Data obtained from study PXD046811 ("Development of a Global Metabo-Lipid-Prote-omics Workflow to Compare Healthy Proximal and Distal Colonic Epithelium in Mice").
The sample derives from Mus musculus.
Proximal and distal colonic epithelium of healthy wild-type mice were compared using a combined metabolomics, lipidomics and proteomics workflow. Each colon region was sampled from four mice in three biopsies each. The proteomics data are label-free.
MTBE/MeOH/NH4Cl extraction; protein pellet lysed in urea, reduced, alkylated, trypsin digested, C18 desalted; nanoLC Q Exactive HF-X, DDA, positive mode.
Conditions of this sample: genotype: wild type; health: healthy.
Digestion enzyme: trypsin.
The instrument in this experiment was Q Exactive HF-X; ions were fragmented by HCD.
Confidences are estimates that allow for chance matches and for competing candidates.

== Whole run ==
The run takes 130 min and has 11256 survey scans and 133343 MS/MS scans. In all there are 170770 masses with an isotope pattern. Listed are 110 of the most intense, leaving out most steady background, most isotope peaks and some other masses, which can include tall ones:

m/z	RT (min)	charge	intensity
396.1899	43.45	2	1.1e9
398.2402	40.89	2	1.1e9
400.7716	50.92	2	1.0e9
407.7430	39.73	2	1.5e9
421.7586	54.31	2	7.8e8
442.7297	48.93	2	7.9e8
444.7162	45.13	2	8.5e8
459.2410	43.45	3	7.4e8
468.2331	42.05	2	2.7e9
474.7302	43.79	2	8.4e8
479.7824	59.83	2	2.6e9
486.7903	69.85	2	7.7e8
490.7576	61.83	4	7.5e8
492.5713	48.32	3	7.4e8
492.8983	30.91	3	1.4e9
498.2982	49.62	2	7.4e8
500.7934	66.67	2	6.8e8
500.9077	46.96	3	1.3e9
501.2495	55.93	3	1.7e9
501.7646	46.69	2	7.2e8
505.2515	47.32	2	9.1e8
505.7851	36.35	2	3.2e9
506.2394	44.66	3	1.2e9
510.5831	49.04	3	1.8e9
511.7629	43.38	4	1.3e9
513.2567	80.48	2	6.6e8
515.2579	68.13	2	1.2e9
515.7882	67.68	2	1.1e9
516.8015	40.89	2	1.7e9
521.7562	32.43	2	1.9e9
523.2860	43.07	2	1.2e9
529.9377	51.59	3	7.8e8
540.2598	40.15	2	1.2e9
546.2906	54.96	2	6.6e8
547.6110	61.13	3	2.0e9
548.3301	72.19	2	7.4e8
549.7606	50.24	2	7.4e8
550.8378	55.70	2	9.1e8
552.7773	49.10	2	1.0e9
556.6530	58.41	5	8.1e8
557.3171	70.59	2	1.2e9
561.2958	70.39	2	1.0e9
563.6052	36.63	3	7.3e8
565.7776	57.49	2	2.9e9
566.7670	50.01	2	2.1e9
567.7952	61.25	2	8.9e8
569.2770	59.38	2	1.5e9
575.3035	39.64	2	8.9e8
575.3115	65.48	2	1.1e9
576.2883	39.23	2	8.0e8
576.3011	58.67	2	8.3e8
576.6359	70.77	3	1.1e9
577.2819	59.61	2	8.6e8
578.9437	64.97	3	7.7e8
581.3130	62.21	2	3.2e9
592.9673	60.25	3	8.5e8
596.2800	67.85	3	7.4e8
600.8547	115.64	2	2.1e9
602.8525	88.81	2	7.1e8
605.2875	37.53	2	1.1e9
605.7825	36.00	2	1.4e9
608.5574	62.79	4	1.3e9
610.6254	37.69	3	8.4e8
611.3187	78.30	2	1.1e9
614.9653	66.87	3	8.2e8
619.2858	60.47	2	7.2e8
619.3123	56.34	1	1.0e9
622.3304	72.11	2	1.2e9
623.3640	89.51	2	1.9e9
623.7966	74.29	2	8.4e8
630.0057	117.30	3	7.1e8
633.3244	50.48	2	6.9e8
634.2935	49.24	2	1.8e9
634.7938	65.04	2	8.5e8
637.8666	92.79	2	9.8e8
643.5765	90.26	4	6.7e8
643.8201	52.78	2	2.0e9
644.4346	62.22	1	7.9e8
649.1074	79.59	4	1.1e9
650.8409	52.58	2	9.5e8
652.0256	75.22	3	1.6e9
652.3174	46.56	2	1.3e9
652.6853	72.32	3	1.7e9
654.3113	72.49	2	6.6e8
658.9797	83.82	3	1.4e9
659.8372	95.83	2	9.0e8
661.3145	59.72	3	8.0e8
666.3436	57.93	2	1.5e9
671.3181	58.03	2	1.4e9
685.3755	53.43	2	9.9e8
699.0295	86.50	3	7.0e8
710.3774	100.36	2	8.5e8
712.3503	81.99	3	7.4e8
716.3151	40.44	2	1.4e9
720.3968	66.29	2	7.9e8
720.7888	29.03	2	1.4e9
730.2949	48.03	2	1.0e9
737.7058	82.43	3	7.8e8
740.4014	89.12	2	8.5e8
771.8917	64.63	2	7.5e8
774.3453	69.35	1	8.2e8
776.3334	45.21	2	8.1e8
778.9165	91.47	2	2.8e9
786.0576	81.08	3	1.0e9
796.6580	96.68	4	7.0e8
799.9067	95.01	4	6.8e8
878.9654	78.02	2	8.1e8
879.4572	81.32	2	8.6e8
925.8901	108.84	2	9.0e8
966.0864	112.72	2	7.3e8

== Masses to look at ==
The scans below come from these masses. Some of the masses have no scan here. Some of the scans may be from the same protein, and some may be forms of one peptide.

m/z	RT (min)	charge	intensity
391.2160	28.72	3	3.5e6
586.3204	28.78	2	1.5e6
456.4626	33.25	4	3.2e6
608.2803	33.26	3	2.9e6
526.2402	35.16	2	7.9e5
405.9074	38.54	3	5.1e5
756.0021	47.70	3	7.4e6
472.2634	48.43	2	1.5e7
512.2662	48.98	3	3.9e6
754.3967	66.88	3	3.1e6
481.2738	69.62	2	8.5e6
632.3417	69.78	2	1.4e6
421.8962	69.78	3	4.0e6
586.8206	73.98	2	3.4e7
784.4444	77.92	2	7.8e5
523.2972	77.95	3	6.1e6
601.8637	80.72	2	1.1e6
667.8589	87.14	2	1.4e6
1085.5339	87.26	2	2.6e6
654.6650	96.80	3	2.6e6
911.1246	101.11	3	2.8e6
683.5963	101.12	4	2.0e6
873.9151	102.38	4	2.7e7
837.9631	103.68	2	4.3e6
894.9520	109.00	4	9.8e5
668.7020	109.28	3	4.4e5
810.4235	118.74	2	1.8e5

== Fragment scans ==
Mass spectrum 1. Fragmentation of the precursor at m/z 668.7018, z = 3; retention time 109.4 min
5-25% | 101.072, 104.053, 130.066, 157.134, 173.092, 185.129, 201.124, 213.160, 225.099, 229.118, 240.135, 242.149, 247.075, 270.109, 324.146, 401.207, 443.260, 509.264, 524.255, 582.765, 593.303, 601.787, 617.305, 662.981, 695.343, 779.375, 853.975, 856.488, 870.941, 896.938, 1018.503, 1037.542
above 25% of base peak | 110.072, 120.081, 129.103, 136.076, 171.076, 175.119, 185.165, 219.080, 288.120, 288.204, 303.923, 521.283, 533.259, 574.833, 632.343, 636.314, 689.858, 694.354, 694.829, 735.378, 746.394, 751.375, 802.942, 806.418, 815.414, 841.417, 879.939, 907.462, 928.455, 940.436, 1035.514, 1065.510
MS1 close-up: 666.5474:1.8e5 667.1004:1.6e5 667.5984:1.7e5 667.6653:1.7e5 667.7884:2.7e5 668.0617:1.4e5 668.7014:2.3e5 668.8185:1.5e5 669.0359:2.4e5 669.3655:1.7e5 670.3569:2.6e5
Possible peptides:
1. SNKIVQSVIQTAVDQFAR (99%)
Source protein: A-kinase anchor protein 12 (Akap12, Q9WTQ5)
Peak identities: y8 (907.462); y6 (735.378); Imm-F (120.081); y7 (806.418); y1 (175.119); y5 (636.314); y9 (1035.514); y4 (521.283); b8 (856.488); y9-NH3 (1018.503); Imm-Q (101.072); y9-H2O^2+ (509.264); b4 (443.260)

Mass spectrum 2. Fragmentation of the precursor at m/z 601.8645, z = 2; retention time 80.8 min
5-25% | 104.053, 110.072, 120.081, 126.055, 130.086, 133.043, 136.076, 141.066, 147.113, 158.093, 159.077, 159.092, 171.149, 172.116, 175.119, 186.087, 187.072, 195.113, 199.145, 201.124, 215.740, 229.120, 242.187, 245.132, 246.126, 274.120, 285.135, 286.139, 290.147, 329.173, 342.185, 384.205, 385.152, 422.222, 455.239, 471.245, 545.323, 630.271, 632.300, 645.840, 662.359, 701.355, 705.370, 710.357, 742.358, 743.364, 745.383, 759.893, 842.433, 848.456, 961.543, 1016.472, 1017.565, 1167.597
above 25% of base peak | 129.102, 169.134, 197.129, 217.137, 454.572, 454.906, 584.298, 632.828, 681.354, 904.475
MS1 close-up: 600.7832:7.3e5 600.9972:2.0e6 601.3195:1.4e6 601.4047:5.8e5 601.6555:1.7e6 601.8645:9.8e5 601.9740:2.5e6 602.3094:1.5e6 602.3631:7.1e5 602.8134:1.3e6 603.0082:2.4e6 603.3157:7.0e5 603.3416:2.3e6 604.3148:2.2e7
Possible peptides:
1. LKLLQMDLTK (90%)
Source protein: 11-beta-hydroxysteroid dehydrogenase type 2 (Hsd11b2, P51661)
Peak identities: y1-H2O (129.102); y1 (147.113); y8 (961.543); y7 (848.456); Imm-M (104.053); b2 (242.187); y1-NH3 (130.086); y9^2+ (545.323)
Looks chimeric with: MLPVPPPEVHASMQLR/3 at m/z 601.32, with y1 (175.119); b2 (245.132); b3 (342.185); y6 (705.370); y7 (842.433); y10 (1167.597)

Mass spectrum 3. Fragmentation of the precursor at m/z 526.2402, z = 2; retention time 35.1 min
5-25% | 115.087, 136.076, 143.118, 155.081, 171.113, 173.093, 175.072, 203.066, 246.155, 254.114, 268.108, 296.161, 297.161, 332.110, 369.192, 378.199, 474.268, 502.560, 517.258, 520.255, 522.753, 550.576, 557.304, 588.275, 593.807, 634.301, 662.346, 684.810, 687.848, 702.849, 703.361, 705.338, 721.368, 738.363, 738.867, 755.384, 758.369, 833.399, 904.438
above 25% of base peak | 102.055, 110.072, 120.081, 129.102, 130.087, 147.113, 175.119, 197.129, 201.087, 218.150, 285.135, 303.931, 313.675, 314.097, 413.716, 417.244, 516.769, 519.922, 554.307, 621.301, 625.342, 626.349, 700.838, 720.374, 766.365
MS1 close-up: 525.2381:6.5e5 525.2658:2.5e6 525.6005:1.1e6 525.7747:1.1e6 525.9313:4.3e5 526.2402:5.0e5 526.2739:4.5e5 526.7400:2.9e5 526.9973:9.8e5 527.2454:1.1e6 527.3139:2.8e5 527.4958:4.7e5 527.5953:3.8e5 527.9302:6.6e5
Possible peptides:
1. DSEVM[+15.9949]EVAR (90%)
Source protein: A-kinase anchor protein 12 (Akap12, Q9WTQ5)
Peak identities: Imm-E (102.055); y1 (175.119); y5 (621.301); y6 (720.374); b3-H2O (314.097); y5-CH4SO (557.304); y4 (474.268); a2 (175.072); y2 (246.155); b3 (332.110); b2 (203.066)

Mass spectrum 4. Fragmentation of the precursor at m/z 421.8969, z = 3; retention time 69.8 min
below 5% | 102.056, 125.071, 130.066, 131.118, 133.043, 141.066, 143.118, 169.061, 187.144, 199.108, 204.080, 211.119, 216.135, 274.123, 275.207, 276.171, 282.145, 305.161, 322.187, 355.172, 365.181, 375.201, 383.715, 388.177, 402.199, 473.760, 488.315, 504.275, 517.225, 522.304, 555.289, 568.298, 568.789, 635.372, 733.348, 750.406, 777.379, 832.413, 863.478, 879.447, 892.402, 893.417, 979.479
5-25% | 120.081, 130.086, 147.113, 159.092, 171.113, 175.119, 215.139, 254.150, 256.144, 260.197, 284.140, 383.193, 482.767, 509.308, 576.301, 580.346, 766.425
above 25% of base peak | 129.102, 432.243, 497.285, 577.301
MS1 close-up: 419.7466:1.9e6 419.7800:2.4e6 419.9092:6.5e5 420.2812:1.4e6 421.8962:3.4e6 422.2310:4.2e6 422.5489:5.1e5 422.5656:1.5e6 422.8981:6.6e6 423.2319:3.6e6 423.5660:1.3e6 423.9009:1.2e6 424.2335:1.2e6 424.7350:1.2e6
Possible peptides:
1. EGITPWASFKK (99%)
Source protein: A-kinase anchor protein 12 (Akap12, Q9WTQ5)
Peak identities: y7^2+ (432.243); y1-H2O (129.102); y6 (766.425); y1 (147.113); y5 (580.346); b4-H2O (383.193); Imm-F (120.081); Imm-W (159.092); y1-NH3 (130.086); y8^2+ (482.767); y4 (509.308); b2-H2O (169.061); b3-H2O (282.145); y6^2+ (383.715); y7 (863.478); a1 (102.056); y2 (275.207); y6-NH3^2+ (375.201); y8-H2O^2+ (473.760)

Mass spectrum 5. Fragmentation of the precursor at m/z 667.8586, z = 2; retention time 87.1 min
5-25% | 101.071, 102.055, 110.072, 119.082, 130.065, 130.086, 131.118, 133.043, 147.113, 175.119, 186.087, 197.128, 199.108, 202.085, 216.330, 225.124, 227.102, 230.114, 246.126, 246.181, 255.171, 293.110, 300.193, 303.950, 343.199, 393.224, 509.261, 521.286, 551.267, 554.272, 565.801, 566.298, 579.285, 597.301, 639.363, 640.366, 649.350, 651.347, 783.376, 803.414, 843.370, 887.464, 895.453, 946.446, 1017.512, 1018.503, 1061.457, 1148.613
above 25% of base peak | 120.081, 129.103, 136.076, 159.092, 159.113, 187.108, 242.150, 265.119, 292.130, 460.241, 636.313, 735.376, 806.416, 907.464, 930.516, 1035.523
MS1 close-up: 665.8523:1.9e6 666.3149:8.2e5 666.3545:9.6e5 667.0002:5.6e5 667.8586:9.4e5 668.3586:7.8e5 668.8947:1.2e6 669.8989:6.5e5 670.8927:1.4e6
Relative to scan 1, this peptide measures about 669.38 Da lighter. The peaks in common include scan 1's y1, y4, y5, y6, y7, y8 and y9. Moved by the same mass: scan 1's b8 to 187.108 (b2 here).
Possible peptides:
1. SVIQTAVDQFAR (99%)
Source protein: A-kinase anchor protein 12 (Akap12, Q9WTQ5)
Peak identities: y8 (907.464); b2 (187.108); a2 (159.113); y7 (806.416); Imm-F (120.081); y9 (1035.523); y6 (735.376); y5 (636.313); y4 (521.286); y9-H2O^2+ (509.261); y9-NH3 (1018.503); b3 (300.193); y10 (1148.613); y1 (175.119); y9-H2O (1017.512); Imm-Q (101.071); y10-NH3^2+ (566.298); y10-H2O^2+ (565.801); y3 (393.224); internal IQT (343.199)

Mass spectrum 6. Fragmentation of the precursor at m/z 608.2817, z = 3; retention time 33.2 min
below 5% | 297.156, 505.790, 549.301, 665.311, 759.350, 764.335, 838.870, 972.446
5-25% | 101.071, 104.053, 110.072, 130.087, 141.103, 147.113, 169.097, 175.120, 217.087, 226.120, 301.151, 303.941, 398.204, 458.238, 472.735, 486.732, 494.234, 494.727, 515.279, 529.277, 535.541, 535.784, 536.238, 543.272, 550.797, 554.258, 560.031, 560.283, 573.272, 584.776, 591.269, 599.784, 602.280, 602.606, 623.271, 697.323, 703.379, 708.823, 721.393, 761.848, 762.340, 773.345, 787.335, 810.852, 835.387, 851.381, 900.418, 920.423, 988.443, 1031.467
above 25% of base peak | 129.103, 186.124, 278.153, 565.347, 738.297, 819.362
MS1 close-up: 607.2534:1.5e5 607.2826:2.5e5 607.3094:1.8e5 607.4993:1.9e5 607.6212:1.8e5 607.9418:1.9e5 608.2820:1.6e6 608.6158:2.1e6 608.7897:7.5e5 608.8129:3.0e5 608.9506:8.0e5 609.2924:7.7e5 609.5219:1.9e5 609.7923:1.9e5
Possible peptides:
1. GKDEKYNHIDESEMK (99%)
Source protein: Heat shock protein 105 kDa (Hsph1, Q61699)
Peak identities: y1-H2O (129.103); y13^2+ (819.362); y2 (278.153); y6 (738.297); b2 (186.124); y1 (147.113); b13^2+ (773.345); precursor-NH3^3+ (602.606); b8^2+ (486.732); b2-NH3 (169.097); y7 (851.381); y1-NH3 (130.087); b9^2+ (543.272); y13-NH3^2+ (810.852); internal DEKY (536.238); precursor-H2O^3+ (602.280); y5 (623.271); y11^2+ (697.323); y4 (494.234); b3 (301.151); Imm-M (104.053); y8^2+ (494.727); b12^2+ (708.823); Imm-H (110.072); b7 (835.387); y12^2+ (761.848); y8 (988.443); b13-H2O^2+ (764.335); b8 (972.446); b11^2+ (665.311); b14^2+ (838.870)

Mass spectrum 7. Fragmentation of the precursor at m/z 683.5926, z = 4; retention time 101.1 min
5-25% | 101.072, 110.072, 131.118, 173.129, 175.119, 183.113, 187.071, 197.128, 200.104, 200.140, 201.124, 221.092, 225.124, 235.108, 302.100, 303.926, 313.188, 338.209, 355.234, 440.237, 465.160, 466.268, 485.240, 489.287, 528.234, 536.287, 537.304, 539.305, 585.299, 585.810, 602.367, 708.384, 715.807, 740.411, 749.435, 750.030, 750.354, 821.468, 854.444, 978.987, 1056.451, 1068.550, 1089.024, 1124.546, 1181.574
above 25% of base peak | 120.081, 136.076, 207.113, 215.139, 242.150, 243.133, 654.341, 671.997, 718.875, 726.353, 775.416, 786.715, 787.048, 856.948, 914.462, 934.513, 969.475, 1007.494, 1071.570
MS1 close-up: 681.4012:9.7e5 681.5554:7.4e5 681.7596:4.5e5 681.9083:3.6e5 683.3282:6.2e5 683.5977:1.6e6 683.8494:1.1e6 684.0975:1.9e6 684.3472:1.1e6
Possible peptides:
1. ELLQAYGEDYIEHVHGQFLNSLR (99%)
Source protein: 11-beta-hydroxysteroid dehydrogenase type 2 (Hsd11b2, P51661)
Peak identities: Imm-Y (136.076); a2 (215.139); y17^2+ (1007.494); b2 (243.133); internal LQ (242.150); internal AY-CO (207.113); y15^2+ (914.462); y12^2+ (718.875); y18^3+ (726.353); Imm-F (120.081); y17^3+ (671.997); y13^2+ (775.416); y9 (1071.570); y14^2+ (856.948); y8 (934.513); y18^2+ (1089.024); y19^2+ (1124.546); b2-H2O (225.124); b3-H2O (338.209); Imm-H (110.072); internal YG (221.092); Imm-Q (101.072); internal AY (235.108); y9^2+ (536.287); y19^3+ (750.030); internal LQA (313.188); internal SL-CO (173.129); internal SL-H2O (183.113); y6 (749.435); y1 (175.119); b5-H2O (537.304); y16^2+ (978.987); internal QA (200.104); b4-H2O (466.268); internal SL (201.124); y5 (602.367); internal LLQ (355.234); internal GE (187.071); internal YGED (465.160); internal GED (302.100)
Looks chimeric with: QVFDSLHMDPYDLTVDSLDVHAGR/4 at m/z 683.33, with y4 (440.237); y5 (539.305); y8 (854.444); y9 (969.475); y10 (1068.550)

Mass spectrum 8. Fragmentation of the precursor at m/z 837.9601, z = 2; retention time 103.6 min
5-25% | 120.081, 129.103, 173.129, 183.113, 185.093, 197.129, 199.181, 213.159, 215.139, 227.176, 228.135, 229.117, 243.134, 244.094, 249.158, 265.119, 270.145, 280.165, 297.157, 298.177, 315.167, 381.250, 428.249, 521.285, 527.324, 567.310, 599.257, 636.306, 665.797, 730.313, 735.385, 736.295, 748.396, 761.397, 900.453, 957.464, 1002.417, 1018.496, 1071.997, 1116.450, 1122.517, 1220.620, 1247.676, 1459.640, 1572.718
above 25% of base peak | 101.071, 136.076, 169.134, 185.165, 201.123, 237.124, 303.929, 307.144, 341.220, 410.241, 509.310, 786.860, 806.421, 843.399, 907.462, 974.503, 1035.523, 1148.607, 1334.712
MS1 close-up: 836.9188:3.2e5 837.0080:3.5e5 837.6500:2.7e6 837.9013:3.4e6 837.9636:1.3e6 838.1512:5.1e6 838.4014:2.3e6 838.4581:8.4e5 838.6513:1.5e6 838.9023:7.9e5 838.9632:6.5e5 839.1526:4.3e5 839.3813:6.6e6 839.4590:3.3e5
Relative to scan 1, the neutral mass is about 329.18 Da lighter. The peaks in common include that scan's y4, y5, y6, y7, y8 and y9. Shifted by that mass: that scan's b8 to 527.324 (b5 here).
Possible peptides:
1. IVQSVIQTAVDQFAR (99%)
Source protein: A-kinase anchor protein 12 (Akap12, Q9WTQ5)
Peak identities: y10 (1148.607); y9 (1035.523); y8 (907.462); Imm-Q (101.071); b3 (341.220); y12 (1334.712); b4-H2O (410.241); a2 (185.165); y7 (806.421); b5-H2O (509.310); b2 (213.159); y5 (636.306); internal VQS-H2O (297.157); Imm-F (120.081); y11 (1247.676); y6 (735.385); b4 (428.249); y4 (521.285); y9-NH3 (1018.496); internal VQS (315.167); b5 (527.324)

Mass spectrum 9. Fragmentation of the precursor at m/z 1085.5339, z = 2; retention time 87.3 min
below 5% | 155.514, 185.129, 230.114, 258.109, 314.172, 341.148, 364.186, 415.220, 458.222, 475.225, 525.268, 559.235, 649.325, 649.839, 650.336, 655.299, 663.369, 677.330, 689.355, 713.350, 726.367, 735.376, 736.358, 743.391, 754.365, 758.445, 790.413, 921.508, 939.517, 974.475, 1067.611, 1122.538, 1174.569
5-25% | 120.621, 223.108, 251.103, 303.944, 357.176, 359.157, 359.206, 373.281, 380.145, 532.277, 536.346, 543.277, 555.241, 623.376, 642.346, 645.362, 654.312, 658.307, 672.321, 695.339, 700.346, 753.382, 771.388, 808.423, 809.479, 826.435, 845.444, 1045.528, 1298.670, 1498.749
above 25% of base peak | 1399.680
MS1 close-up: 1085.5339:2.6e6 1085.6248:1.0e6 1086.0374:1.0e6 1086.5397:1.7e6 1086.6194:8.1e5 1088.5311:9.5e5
Possible peptides:
1. LAETQEVPQEAEPVEELMK (99%)
Source protein: A-kinase anchor protein 12 (Akap12, Q9WTQ5)
Peak identities: y12 (1399.680); y7 (845.444); b6 (672.321); b7 (771.388); b7-H2O (753.382); y13 (1498.749); internal ETQ (359.157); b6-H2O (654.312); y9 (1045.528); internal QEV (357.176); y12^2+ (700.346); b5 (543.277); internal PQEAE (555.241); internal TQ (230.114); b3 (314.172); b4 (415.220); b7-NH3 (754.365); b6-NH3 (655.299); internal QE (258.109); a7 (743.391); y10 (1174.569); internal TQEV (458.222); b5-H2O (525.268); b2 (185.129); y5 (649.325); internal ETQ-H2O (341.148)

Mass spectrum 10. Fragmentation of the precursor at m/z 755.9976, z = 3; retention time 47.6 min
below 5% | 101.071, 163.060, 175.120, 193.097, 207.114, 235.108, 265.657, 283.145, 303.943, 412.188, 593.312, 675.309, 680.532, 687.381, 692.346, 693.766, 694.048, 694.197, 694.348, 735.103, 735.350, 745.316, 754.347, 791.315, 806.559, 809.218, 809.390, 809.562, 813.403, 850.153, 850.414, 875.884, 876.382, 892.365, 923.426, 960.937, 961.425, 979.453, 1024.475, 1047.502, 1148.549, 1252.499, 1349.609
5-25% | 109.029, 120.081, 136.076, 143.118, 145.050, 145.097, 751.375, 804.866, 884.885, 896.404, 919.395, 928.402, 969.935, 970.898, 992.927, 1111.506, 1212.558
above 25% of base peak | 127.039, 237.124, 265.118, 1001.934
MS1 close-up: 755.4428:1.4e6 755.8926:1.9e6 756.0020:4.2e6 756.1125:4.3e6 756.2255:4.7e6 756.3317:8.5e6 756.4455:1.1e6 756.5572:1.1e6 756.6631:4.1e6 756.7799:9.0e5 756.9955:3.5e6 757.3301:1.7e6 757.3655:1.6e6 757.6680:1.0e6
Possible peptides: no peptide assigned

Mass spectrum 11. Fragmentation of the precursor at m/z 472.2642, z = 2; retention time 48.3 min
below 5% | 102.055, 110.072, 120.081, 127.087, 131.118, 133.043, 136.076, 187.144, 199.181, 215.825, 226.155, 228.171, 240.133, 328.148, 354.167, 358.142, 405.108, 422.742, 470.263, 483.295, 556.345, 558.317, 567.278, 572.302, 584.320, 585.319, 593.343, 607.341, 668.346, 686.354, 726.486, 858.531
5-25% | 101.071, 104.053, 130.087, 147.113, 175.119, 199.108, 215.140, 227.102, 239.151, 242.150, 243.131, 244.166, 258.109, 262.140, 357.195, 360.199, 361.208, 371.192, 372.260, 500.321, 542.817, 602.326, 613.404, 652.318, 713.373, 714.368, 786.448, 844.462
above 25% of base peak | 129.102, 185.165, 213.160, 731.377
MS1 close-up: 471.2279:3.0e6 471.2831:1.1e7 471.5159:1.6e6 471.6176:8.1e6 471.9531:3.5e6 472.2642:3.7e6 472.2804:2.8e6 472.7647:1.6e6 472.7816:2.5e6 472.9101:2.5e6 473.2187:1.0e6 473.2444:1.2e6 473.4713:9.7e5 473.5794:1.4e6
Possible peptides:
1. VLEELGQR (98%)
Source protein: Heat shock protein 105 kDa (Hsph1, Q61699)
Peak identities: a2 (185.165); b2 (213.160); y5 (602.326); y3 (360.199); y1 (175.119); Imm-Q (101.071); Imm-E (102.055)
Looks chimeric with: VKTPEMIIQKPK/3 at m/z 471.28, with y1 (147.113); b2 (228.171); y2 (244.166); y3 (372.260); y4 (500.321); y5 (613.404); b6 (686.354); y6 (726.486)

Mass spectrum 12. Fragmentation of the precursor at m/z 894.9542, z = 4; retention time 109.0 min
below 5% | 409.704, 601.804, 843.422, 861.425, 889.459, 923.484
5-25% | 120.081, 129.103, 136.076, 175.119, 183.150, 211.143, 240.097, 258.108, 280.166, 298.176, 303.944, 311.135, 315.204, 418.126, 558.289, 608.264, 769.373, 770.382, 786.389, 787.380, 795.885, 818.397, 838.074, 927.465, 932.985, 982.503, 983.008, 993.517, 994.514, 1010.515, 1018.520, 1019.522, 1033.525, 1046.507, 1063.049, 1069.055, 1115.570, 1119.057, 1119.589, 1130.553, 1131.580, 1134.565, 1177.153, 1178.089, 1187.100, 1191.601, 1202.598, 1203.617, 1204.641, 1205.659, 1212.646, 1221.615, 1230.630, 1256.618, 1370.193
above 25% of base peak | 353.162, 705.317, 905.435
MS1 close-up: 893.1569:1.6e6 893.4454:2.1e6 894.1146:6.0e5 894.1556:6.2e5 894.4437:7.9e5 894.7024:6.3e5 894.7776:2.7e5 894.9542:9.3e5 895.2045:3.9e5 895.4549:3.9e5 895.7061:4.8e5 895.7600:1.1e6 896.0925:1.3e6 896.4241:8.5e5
Possible peptides:
1. IKGC[+57.0215]PTEPYFGSLSALVSQHSISPISLPC[+57.0215]C[+57.0215]LR at M+2 (99%)
Source protein: Tensin-2 (Tns2, Q8CGB6)
Peak identities: y5 (705.317); y7 (905.435); y5^2+ (353.162); y9 (1115.570); b23^2+ (1230.630); y10 (1202.598); b23-H2O^2+ (1221.615); Imm-F (120.081); y19^2+ (1063.049); y9^2+ (558.289); b7 (786.389); internal ISP-H2O (280.166); y20^2+ (1119.589); y6 (818.397); internal PI-CO (183.150); y18^2+ (1019.522); b21^2+ (1130.553); y16^2+ (927.465); b22^2+ (1187.100); internal ISP (298.176); Imm-Y (136.076); y13^2+ (770.382); b9 (1046.507); b22-H2O^2+ (1178.089); internal PI (211.143); y22^2+ (1191.601); b15-H2O^2+ (795.885); y4 (608.264); b26-H2O^2+ (1370.193); y8 (1018.520); y23-NH3^2+ (1256.618); y1 (175.119); y18-H2O^2+ (1010.515); b14^2+ (769.373); y10^2+ (601.804); b16^2+ (861.425); y6^2+ (409.704)

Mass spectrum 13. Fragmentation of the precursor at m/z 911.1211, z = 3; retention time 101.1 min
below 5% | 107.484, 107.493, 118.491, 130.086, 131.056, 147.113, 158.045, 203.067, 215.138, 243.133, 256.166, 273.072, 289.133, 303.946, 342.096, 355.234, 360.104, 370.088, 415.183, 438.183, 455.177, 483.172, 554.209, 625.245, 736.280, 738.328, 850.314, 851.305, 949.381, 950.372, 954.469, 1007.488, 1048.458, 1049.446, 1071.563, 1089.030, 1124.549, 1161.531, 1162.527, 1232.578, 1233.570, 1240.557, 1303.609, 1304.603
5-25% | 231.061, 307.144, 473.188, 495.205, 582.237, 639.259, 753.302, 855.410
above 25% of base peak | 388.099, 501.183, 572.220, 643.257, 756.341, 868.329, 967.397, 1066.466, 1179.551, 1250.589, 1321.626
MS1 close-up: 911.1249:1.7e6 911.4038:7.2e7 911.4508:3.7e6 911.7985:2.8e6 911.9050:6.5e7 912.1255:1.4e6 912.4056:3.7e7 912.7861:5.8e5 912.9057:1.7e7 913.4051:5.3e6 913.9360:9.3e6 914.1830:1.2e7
Same neutral mass as scan 7, in a different charge state and at about the same time. Shared peaks include scan 7's b2, y9, y17^2+, y18^2+ and y19^2+.
Possible peptides:
1. ELLQAYGEDYIEHVHGQFLNSLR (60%)
Source protein: 11-beta-hydroxysteroid dehydrogenase type 2 (Hsd11b2, P51661), if the peptide is right
Peak identities: y20-H2O^2+ (1179.551); y18^2+ (1089.030); y17^2+ (1007.488); b2 (243.133); y19^2+ (1124.549); y9 (1071.563); a2 (215.138)

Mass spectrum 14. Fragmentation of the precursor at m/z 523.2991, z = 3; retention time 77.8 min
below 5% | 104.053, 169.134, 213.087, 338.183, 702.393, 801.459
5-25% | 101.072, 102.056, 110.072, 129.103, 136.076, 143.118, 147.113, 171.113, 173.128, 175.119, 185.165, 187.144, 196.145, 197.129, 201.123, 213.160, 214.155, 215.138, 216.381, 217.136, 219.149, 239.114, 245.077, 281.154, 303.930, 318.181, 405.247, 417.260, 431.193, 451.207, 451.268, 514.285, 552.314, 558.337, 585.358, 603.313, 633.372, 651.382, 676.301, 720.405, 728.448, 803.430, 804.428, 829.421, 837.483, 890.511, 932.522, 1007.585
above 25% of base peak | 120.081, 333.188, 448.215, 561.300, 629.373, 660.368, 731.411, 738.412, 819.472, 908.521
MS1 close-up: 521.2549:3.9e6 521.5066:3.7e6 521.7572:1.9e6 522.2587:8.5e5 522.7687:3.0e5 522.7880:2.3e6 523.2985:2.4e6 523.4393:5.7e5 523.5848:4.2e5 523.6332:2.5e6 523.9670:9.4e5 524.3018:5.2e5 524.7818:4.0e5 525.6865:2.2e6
Possible peptides:
1. TLVHTVSVAVIDGTR (99%)
Source protein: A-kinase anchor protein 12 (Akap12, Q9WTQ5)
Peak identities: y5 (561.300); y4 (448.215); y3 (333.188); b9 (908.521); y6 (660.368); b7 (738.412); b8-H2O (819.472); y7 (731.411); b7-H2O (720.405); y1 (175.119); internal VA-CO (143.118); b6 (651.382); b8 (837.483); Imm-H (110.072); internal TV (201.123); a2 (187.144); b5 (552.314); b6-H2O (633.372); b9-H2O (890.511); internal VA (171.113); internal LV-CO (185.165); y5^2+ (281.154); b10 (1007.585); b2-H2O (197.129); b4 (451.268); y4-NH3 (431.193); b2 (215.138); internal TV-CO (173.128); internal LV (213.160); internal HT (239.114); internal VHT (338.183)

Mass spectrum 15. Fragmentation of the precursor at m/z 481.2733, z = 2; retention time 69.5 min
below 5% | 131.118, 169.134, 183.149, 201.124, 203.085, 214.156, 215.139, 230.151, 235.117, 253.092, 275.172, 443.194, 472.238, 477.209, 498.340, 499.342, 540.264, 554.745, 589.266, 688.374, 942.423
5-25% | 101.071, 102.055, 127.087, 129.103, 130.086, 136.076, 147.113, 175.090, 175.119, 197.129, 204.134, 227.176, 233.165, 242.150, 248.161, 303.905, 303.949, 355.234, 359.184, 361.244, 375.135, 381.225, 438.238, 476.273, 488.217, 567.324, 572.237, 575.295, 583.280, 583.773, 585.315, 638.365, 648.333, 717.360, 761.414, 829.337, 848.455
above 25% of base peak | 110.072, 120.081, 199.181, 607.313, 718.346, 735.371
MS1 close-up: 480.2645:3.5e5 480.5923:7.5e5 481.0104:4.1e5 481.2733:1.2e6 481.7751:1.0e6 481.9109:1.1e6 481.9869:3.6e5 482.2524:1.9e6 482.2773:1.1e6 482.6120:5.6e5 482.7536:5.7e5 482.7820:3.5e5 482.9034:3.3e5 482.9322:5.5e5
Possible peptides:
1. LLQMDLTK (99%)
Source protein: 11-beta-hydroxysteroid dehydrogenase type 2 (Hsd11b2, P51661)
Peak identities: a2 (199.181); y6 (735.371); y6-NH3 (718.346); y5 (607.313); b2 (227.176); y1-H2O (129.103); y7 (848.455); y6-H2O (717.360); Imm-Q (101.071); y2 (248.161); y1 (147.113); y4 (476.273); internal LQ (242.150); y6-H2O^2+ (359.184); internal LT-H2O (197.129); y3 (361.244); y1-NH3 (130.086); internal QMD (375.135); internal LQMD (488.217); b3 (355.234); internal LQ-CO (214.156); y2-H2O (230.151); internal LT (215.139)

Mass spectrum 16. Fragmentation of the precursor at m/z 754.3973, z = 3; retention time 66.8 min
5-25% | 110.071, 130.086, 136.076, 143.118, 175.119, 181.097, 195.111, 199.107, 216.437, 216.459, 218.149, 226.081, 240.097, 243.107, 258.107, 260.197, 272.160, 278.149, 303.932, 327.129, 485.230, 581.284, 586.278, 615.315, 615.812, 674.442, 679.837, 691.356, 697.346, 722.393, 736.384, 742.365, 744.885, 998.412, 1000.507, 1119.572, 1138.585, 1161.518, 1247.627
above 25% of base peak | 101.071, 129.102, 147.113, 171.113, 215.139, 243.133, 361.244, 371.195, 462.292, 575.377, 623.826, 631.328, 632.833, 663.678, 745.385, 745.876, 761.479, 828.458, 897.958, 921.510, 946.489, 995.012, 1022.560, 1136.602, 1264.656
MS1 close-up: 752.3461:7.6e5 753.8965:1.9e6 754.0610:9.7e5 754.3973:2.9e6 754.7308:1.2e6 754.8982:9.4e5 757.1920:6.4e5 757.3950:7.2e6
Possible peptides:
1. VATPPPSAQPWKGDPSEQLVR at M+1 (90%)
Source protein: Tensin-2 (Tns2, Q8CGB6)
Peak identities: y18^3+ (663.678); b2 (171.113); y18^2+ (995.012); Imm-Q (101.071); y16^2+ (897.958); y7 (828.458); b3 (272.160); a2 (143.118); y9 (1000.507); y1 (175.119)

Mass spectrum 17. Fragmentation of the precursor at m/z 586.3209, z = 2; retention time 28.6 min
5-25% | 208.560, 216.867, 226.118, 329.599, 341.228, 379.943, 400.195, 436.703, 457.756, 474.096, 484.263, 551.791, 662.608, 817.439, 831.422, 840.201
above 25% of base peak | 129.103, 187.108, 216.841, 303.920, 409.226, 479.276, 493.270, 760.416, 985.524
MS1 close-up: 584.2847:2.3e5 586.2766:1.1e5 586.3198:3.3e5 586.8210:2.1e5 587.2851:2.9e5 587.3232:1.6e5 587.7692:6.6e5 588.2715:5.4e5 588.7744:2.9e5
Possible peptides:
1. ALRPGQHGPAPA (90%)
Source protein: 11-beta-hydroxysteroid dehydrogenase type 2 (Hsd11b2, P51661)
Peak identities: y2 (187.108); b10^2+ (493.270); b8^2+ (409.226); b7 (760.416); b10 (985.524); b9^2+ (457.756); y9 (831.422); b3 (341.228); b10-H2O^2+ (484.263); b8 (817.439); internal GPA (226.118)

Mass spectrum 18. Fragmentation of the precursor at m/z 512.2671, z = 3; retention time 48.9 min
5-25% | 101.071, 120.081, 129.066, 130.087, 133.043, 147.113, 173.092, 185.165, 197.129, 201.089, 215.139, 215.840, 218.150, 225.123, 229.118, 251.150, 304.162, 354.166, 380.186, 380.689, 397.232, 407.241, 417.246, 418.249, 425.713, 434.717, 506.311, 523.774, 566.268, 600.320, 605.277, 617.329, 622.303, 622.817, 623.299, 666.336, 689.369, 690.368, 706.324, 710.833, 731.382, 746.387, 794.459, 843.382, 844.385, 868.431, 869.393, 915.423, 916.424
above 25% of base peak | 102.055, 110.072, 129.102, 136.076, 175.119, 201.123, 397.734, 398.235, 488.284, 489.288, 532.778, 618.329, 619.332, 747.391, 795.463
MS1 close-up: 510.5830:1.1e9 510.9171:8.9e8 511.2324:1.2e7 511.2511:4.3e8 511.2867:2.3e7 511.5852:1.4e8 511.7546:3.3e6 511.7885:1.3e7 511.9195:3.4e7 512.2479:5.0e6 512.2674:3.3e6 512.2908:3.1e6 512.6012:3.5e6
Possible peptides:
1. ELEVPVHTGPNSQK (90%)
Source protein: A-kinase anchor protein 12 (Akap12, Q9WTQ5)
Peak identities: a1 (102.055); y10^2+ (532.778); Imm-H (110.072); y1-H2O (129.102); y8^2+ (434.717); y1 (147.113); a2 (215.139); b2-H2O (225.123); b12-NH3^2+ (622.303); b3-H2O (354.166); Imm-Q (101.071); y8-H2O^2+ (425.713); y3-NH3^2+ (173.092); y10-H2O^2+ (523.774); y1-NH3 (130.087); y8 (868.431)

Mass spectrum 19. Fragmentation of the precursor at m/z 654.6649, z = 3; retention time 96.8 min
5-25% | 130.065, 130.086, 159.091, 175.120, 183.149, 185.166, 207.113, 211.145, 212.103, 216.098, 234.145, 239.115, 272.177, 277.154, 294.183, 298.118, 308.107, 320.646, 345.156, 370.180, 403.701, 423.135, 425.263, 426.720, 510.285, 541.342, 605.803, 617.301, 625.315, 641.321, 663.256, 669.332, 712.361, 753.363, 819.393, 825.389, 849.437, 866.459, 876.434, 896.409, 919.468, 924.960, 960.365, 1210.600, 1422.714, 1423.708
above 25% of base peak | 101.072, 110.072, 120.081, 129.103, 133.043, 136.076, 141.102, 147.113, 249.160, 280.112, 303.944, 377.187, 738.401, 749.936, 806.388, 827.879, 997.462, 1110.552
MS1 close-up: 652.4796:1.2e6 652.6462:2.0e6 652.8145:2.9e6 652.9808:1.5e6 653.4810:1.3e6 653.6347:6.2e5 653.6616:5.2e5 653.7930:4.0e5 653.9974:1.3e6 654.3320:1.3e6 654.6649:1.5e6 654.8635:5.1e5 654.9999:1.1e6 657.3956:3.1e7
Possible peptides:
1. LPNFGSHVLTAAEMEAFK (99%)
Source protein: GTPase-activating protein and VPS9 domain-containing protein 1 (Gapvd1, Q6PAR5)
Peak identities: Imm-F (120.081); y1-H2O (129.103); Imm-H (110.072); y9 (997.462); b7^2+ (377.187); y10 (1110.552); y1 (147.113); a2 (183.149); y2-NH3 (277.154); y7 (825.389); y17^2+ (924.960); b8^2+ (426.720); y8 (896.409); b7 (753.363); y16^2+ (876.434); y15^2+ (819.393); y2 (294.183); b2 (211.145); y1-NH3 (130.086)

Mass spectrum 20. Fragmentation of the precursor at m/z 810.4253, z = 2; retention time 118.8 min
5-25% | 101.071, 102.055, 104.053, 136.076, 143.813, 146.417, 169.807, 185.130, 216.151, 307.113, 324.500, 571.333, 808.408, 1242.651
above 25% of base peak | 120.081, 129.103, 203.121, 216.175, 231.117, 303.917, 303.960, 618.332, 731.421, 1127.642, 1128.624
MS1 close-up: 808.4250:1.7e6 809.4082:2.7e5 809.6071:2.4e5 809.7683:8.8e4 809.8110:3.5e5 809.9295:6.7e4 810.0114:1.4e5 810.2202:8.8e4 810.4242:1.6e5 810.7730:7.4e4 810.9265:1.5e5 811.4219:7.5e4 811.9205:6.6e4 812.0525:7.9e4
Possible peptides:
1. MVFDPWLIGPAFAR (90%)
Source protein: Cytidine monophosphate-N-acetylneuraminic acid hydroxylase (Cmah, Q61419)
Peak identities: a2 (203.121); y10 (1127.642); y6 (618.332); b2 (231.117); Imm-F (120.081); y7 (731.421); Imm-M (104.053); y11 (1242.651)

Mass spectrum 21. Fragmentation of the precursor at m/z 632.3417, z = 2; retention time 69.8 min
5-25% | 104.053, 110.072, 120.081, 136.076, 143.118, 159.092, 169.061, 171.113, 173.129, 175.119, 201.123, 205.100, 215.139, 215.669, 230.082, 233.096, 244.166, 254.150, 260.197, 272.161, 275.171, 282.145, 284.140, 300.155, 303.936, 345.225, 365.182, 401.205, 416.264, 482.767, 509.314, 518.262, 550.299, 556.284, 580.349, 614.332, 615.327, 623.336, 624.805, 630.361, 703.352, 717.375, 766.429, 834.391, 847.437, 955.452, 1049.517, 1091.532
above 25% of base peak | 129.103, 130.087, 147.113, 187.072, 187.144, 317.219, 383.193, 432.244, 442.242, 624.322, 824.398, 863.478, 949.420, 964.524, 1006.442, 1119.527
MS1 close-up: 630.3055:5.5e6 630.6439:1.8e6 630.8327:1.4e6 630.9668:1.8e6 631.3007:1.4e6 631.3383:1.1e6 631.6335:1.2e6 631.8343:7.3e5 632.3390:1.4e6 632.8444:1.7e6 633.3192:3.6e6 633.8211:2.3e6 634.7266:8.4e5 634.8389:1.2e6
Same neutral mass as scan 4, at another charge and at about the same time. The peaks in common include that scan's y1, y4, y5, y6, y7, y7^2+ and y8^2+.
Possible peptides:
1. EGITPWASFKK (99%)
Source protein: A-kinase anchor protein 12 (Akap12, Q9WTQ5)
Peak identities: y7 (863.478); y1 (147.113); y1-H2O (129.103); b4-H2O (383.193); y1-NH3 (130.087); y7^2+ (432.244); y8 (964.524); b2 (187.072); b8-H2O (824.398); Imm-F (120.081); precursor-H2O^2+ (623.336); b3 (300.155); y8^2+ (482.767); b3-H2O (282.145); b4 (401.205); y5 (580.349); a3 (272.161); y6 (766.429); y4 (509.314); internal PWASFK (717.375); Imm-W (159.092); b2-H2O (169.061)

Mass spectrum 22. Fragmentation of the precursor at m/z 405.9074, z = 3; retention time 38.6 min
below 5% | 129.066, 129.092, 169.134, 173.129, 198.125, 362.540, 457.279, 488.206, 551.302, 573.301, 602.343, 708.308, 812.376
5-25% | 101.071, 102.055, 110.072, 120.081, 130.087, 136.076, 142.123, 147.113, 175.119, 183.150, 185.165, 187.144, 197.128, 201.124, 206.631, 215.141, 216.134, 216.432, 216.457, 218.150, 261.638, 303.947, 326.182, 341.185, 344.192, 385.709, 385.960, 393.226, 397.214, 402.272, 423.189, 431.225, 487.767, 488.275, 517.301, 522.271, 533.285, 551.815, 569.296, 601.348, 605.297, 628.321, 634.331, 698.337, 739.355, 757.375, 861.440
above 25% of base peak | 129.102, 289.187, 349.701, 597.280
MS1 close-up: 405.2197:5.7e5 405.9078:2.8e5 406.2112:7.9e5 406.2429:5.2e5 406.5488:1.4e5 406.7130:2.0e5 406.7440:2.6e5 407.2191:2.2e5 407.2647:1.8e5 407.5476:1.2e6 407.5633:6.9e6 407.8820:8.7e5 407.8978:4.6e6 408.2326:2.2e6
Possible peptides:
1. LKLSNDEIKR (90%)
Source protein: Disheveled-associated activator of morphogenesis 1 (Daam1, Q8BPM0)
Peak identities: y1 (175.119); y8^2+ (487.767); Imm-E (102.055); y7^2+ (431.225); y7 (861.440); y9^2+ (551.815); b3-H2O^2+ (169.134)

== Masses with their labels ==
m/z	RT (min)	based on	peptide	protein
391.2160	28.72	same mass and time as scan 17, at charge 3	ALRPGQHGPAPA	Hsd11b2
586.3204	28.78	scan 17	ALRPGQHGPAPA	Hsd11b2
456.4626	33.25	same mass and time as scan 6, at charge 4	GKDEKYNHIDESEMK	Hsph1
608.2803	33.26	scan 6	GKDEKYNHIDESEMK	Hsph1
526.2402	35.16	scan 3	DSEVM[+15.9949]EVAR	Akap12
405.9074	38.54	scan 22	LKLSNDEIKR	Daam1
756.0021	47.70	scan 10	unassigned	-
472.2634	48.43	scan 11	VLEELGQR	Hsph1
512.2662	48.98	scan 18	ELEVPVHTGPNSQK	Akap12
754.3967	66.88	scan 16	VATPPPSAQPWKGDPSEQLVR at M+1	Tns2
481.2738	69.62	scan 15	LLQMDLTK	Hsd11b2
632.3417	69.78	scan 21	EGITPWASFKK	Akap12
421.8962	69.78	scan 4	EGITPWASFKK	Akap12
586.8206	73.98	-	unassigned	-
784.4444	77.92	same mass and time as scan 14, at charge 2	TLVHTVSVAVIDGTR	Akap12
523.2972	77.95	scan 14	TLVHTVSVAVIDGTR	Akap12
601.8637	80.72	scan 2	LKLLQMDLTK	Hsd11b2
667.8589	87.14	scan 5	SVIQTAVDQFAR	Akap12
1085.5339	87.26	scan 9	LAETQEVPQEAEPVEELMK	Akap12
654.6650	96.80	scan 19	LPNFGSHVLTAAEMEAFK	Gapvd1
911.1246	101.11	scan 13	ELLQAYGEDYIEHVHGQFLNSLR (uncertain)	Hsd11b2, if the peptide is right
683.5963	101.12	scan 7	ELLQAYGEDYIEHVHGQFLNSLR	Hsd11b2
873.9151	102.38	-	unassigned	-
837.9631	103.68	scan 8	IVQSVIQTAVDQFAR	Akap12
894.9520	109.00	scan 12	IKGC[+57.0215]PTEPYFGSLSALVSQHSISPISLPC[+57.0215]C[+57.0215]LR at M+2	Tns2
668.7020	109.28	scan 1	SNKIVQSVIQTAVDQFAR	Akap12
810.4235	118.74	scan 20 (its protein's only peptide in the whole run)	MVFDPWLIGPAFAR	Cmah (rests on one peptide)

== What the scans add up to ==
- Scans 1, 3, 4, 5, 8, 9, 14, 18 and 21: 8 peptides of A-kinase anchor protein 12 (Akap12, Q9WTQ5). These scans cover residues 431-449, 591-601, 867-881, 1251-1264, 1271-1279 and 1506-1523 of its 1684 residues.
- Scans 2, 7, 15 and 17: 4 peptides of 11-beta-hydroxysteroid dehydrogenase type 2 (Hsd11b2, P51661). These scans cover residues 132-141, 290-312 and 375-386 of its 386 residues. Scan 13 may belong here too.
- Scans 6 and 11: 2 peptides of Heat shock protein 105 kDa (Hsph1, Q61699). These scans cover residues 716-723 and 736-750 of its 858 residues.
- Scans 12 and 16: 2 peptides of Tensin-2 (Tns2, Q8CGB6). These scans cover residues 1171-1191 and 1204-1235 of its 1400 residues.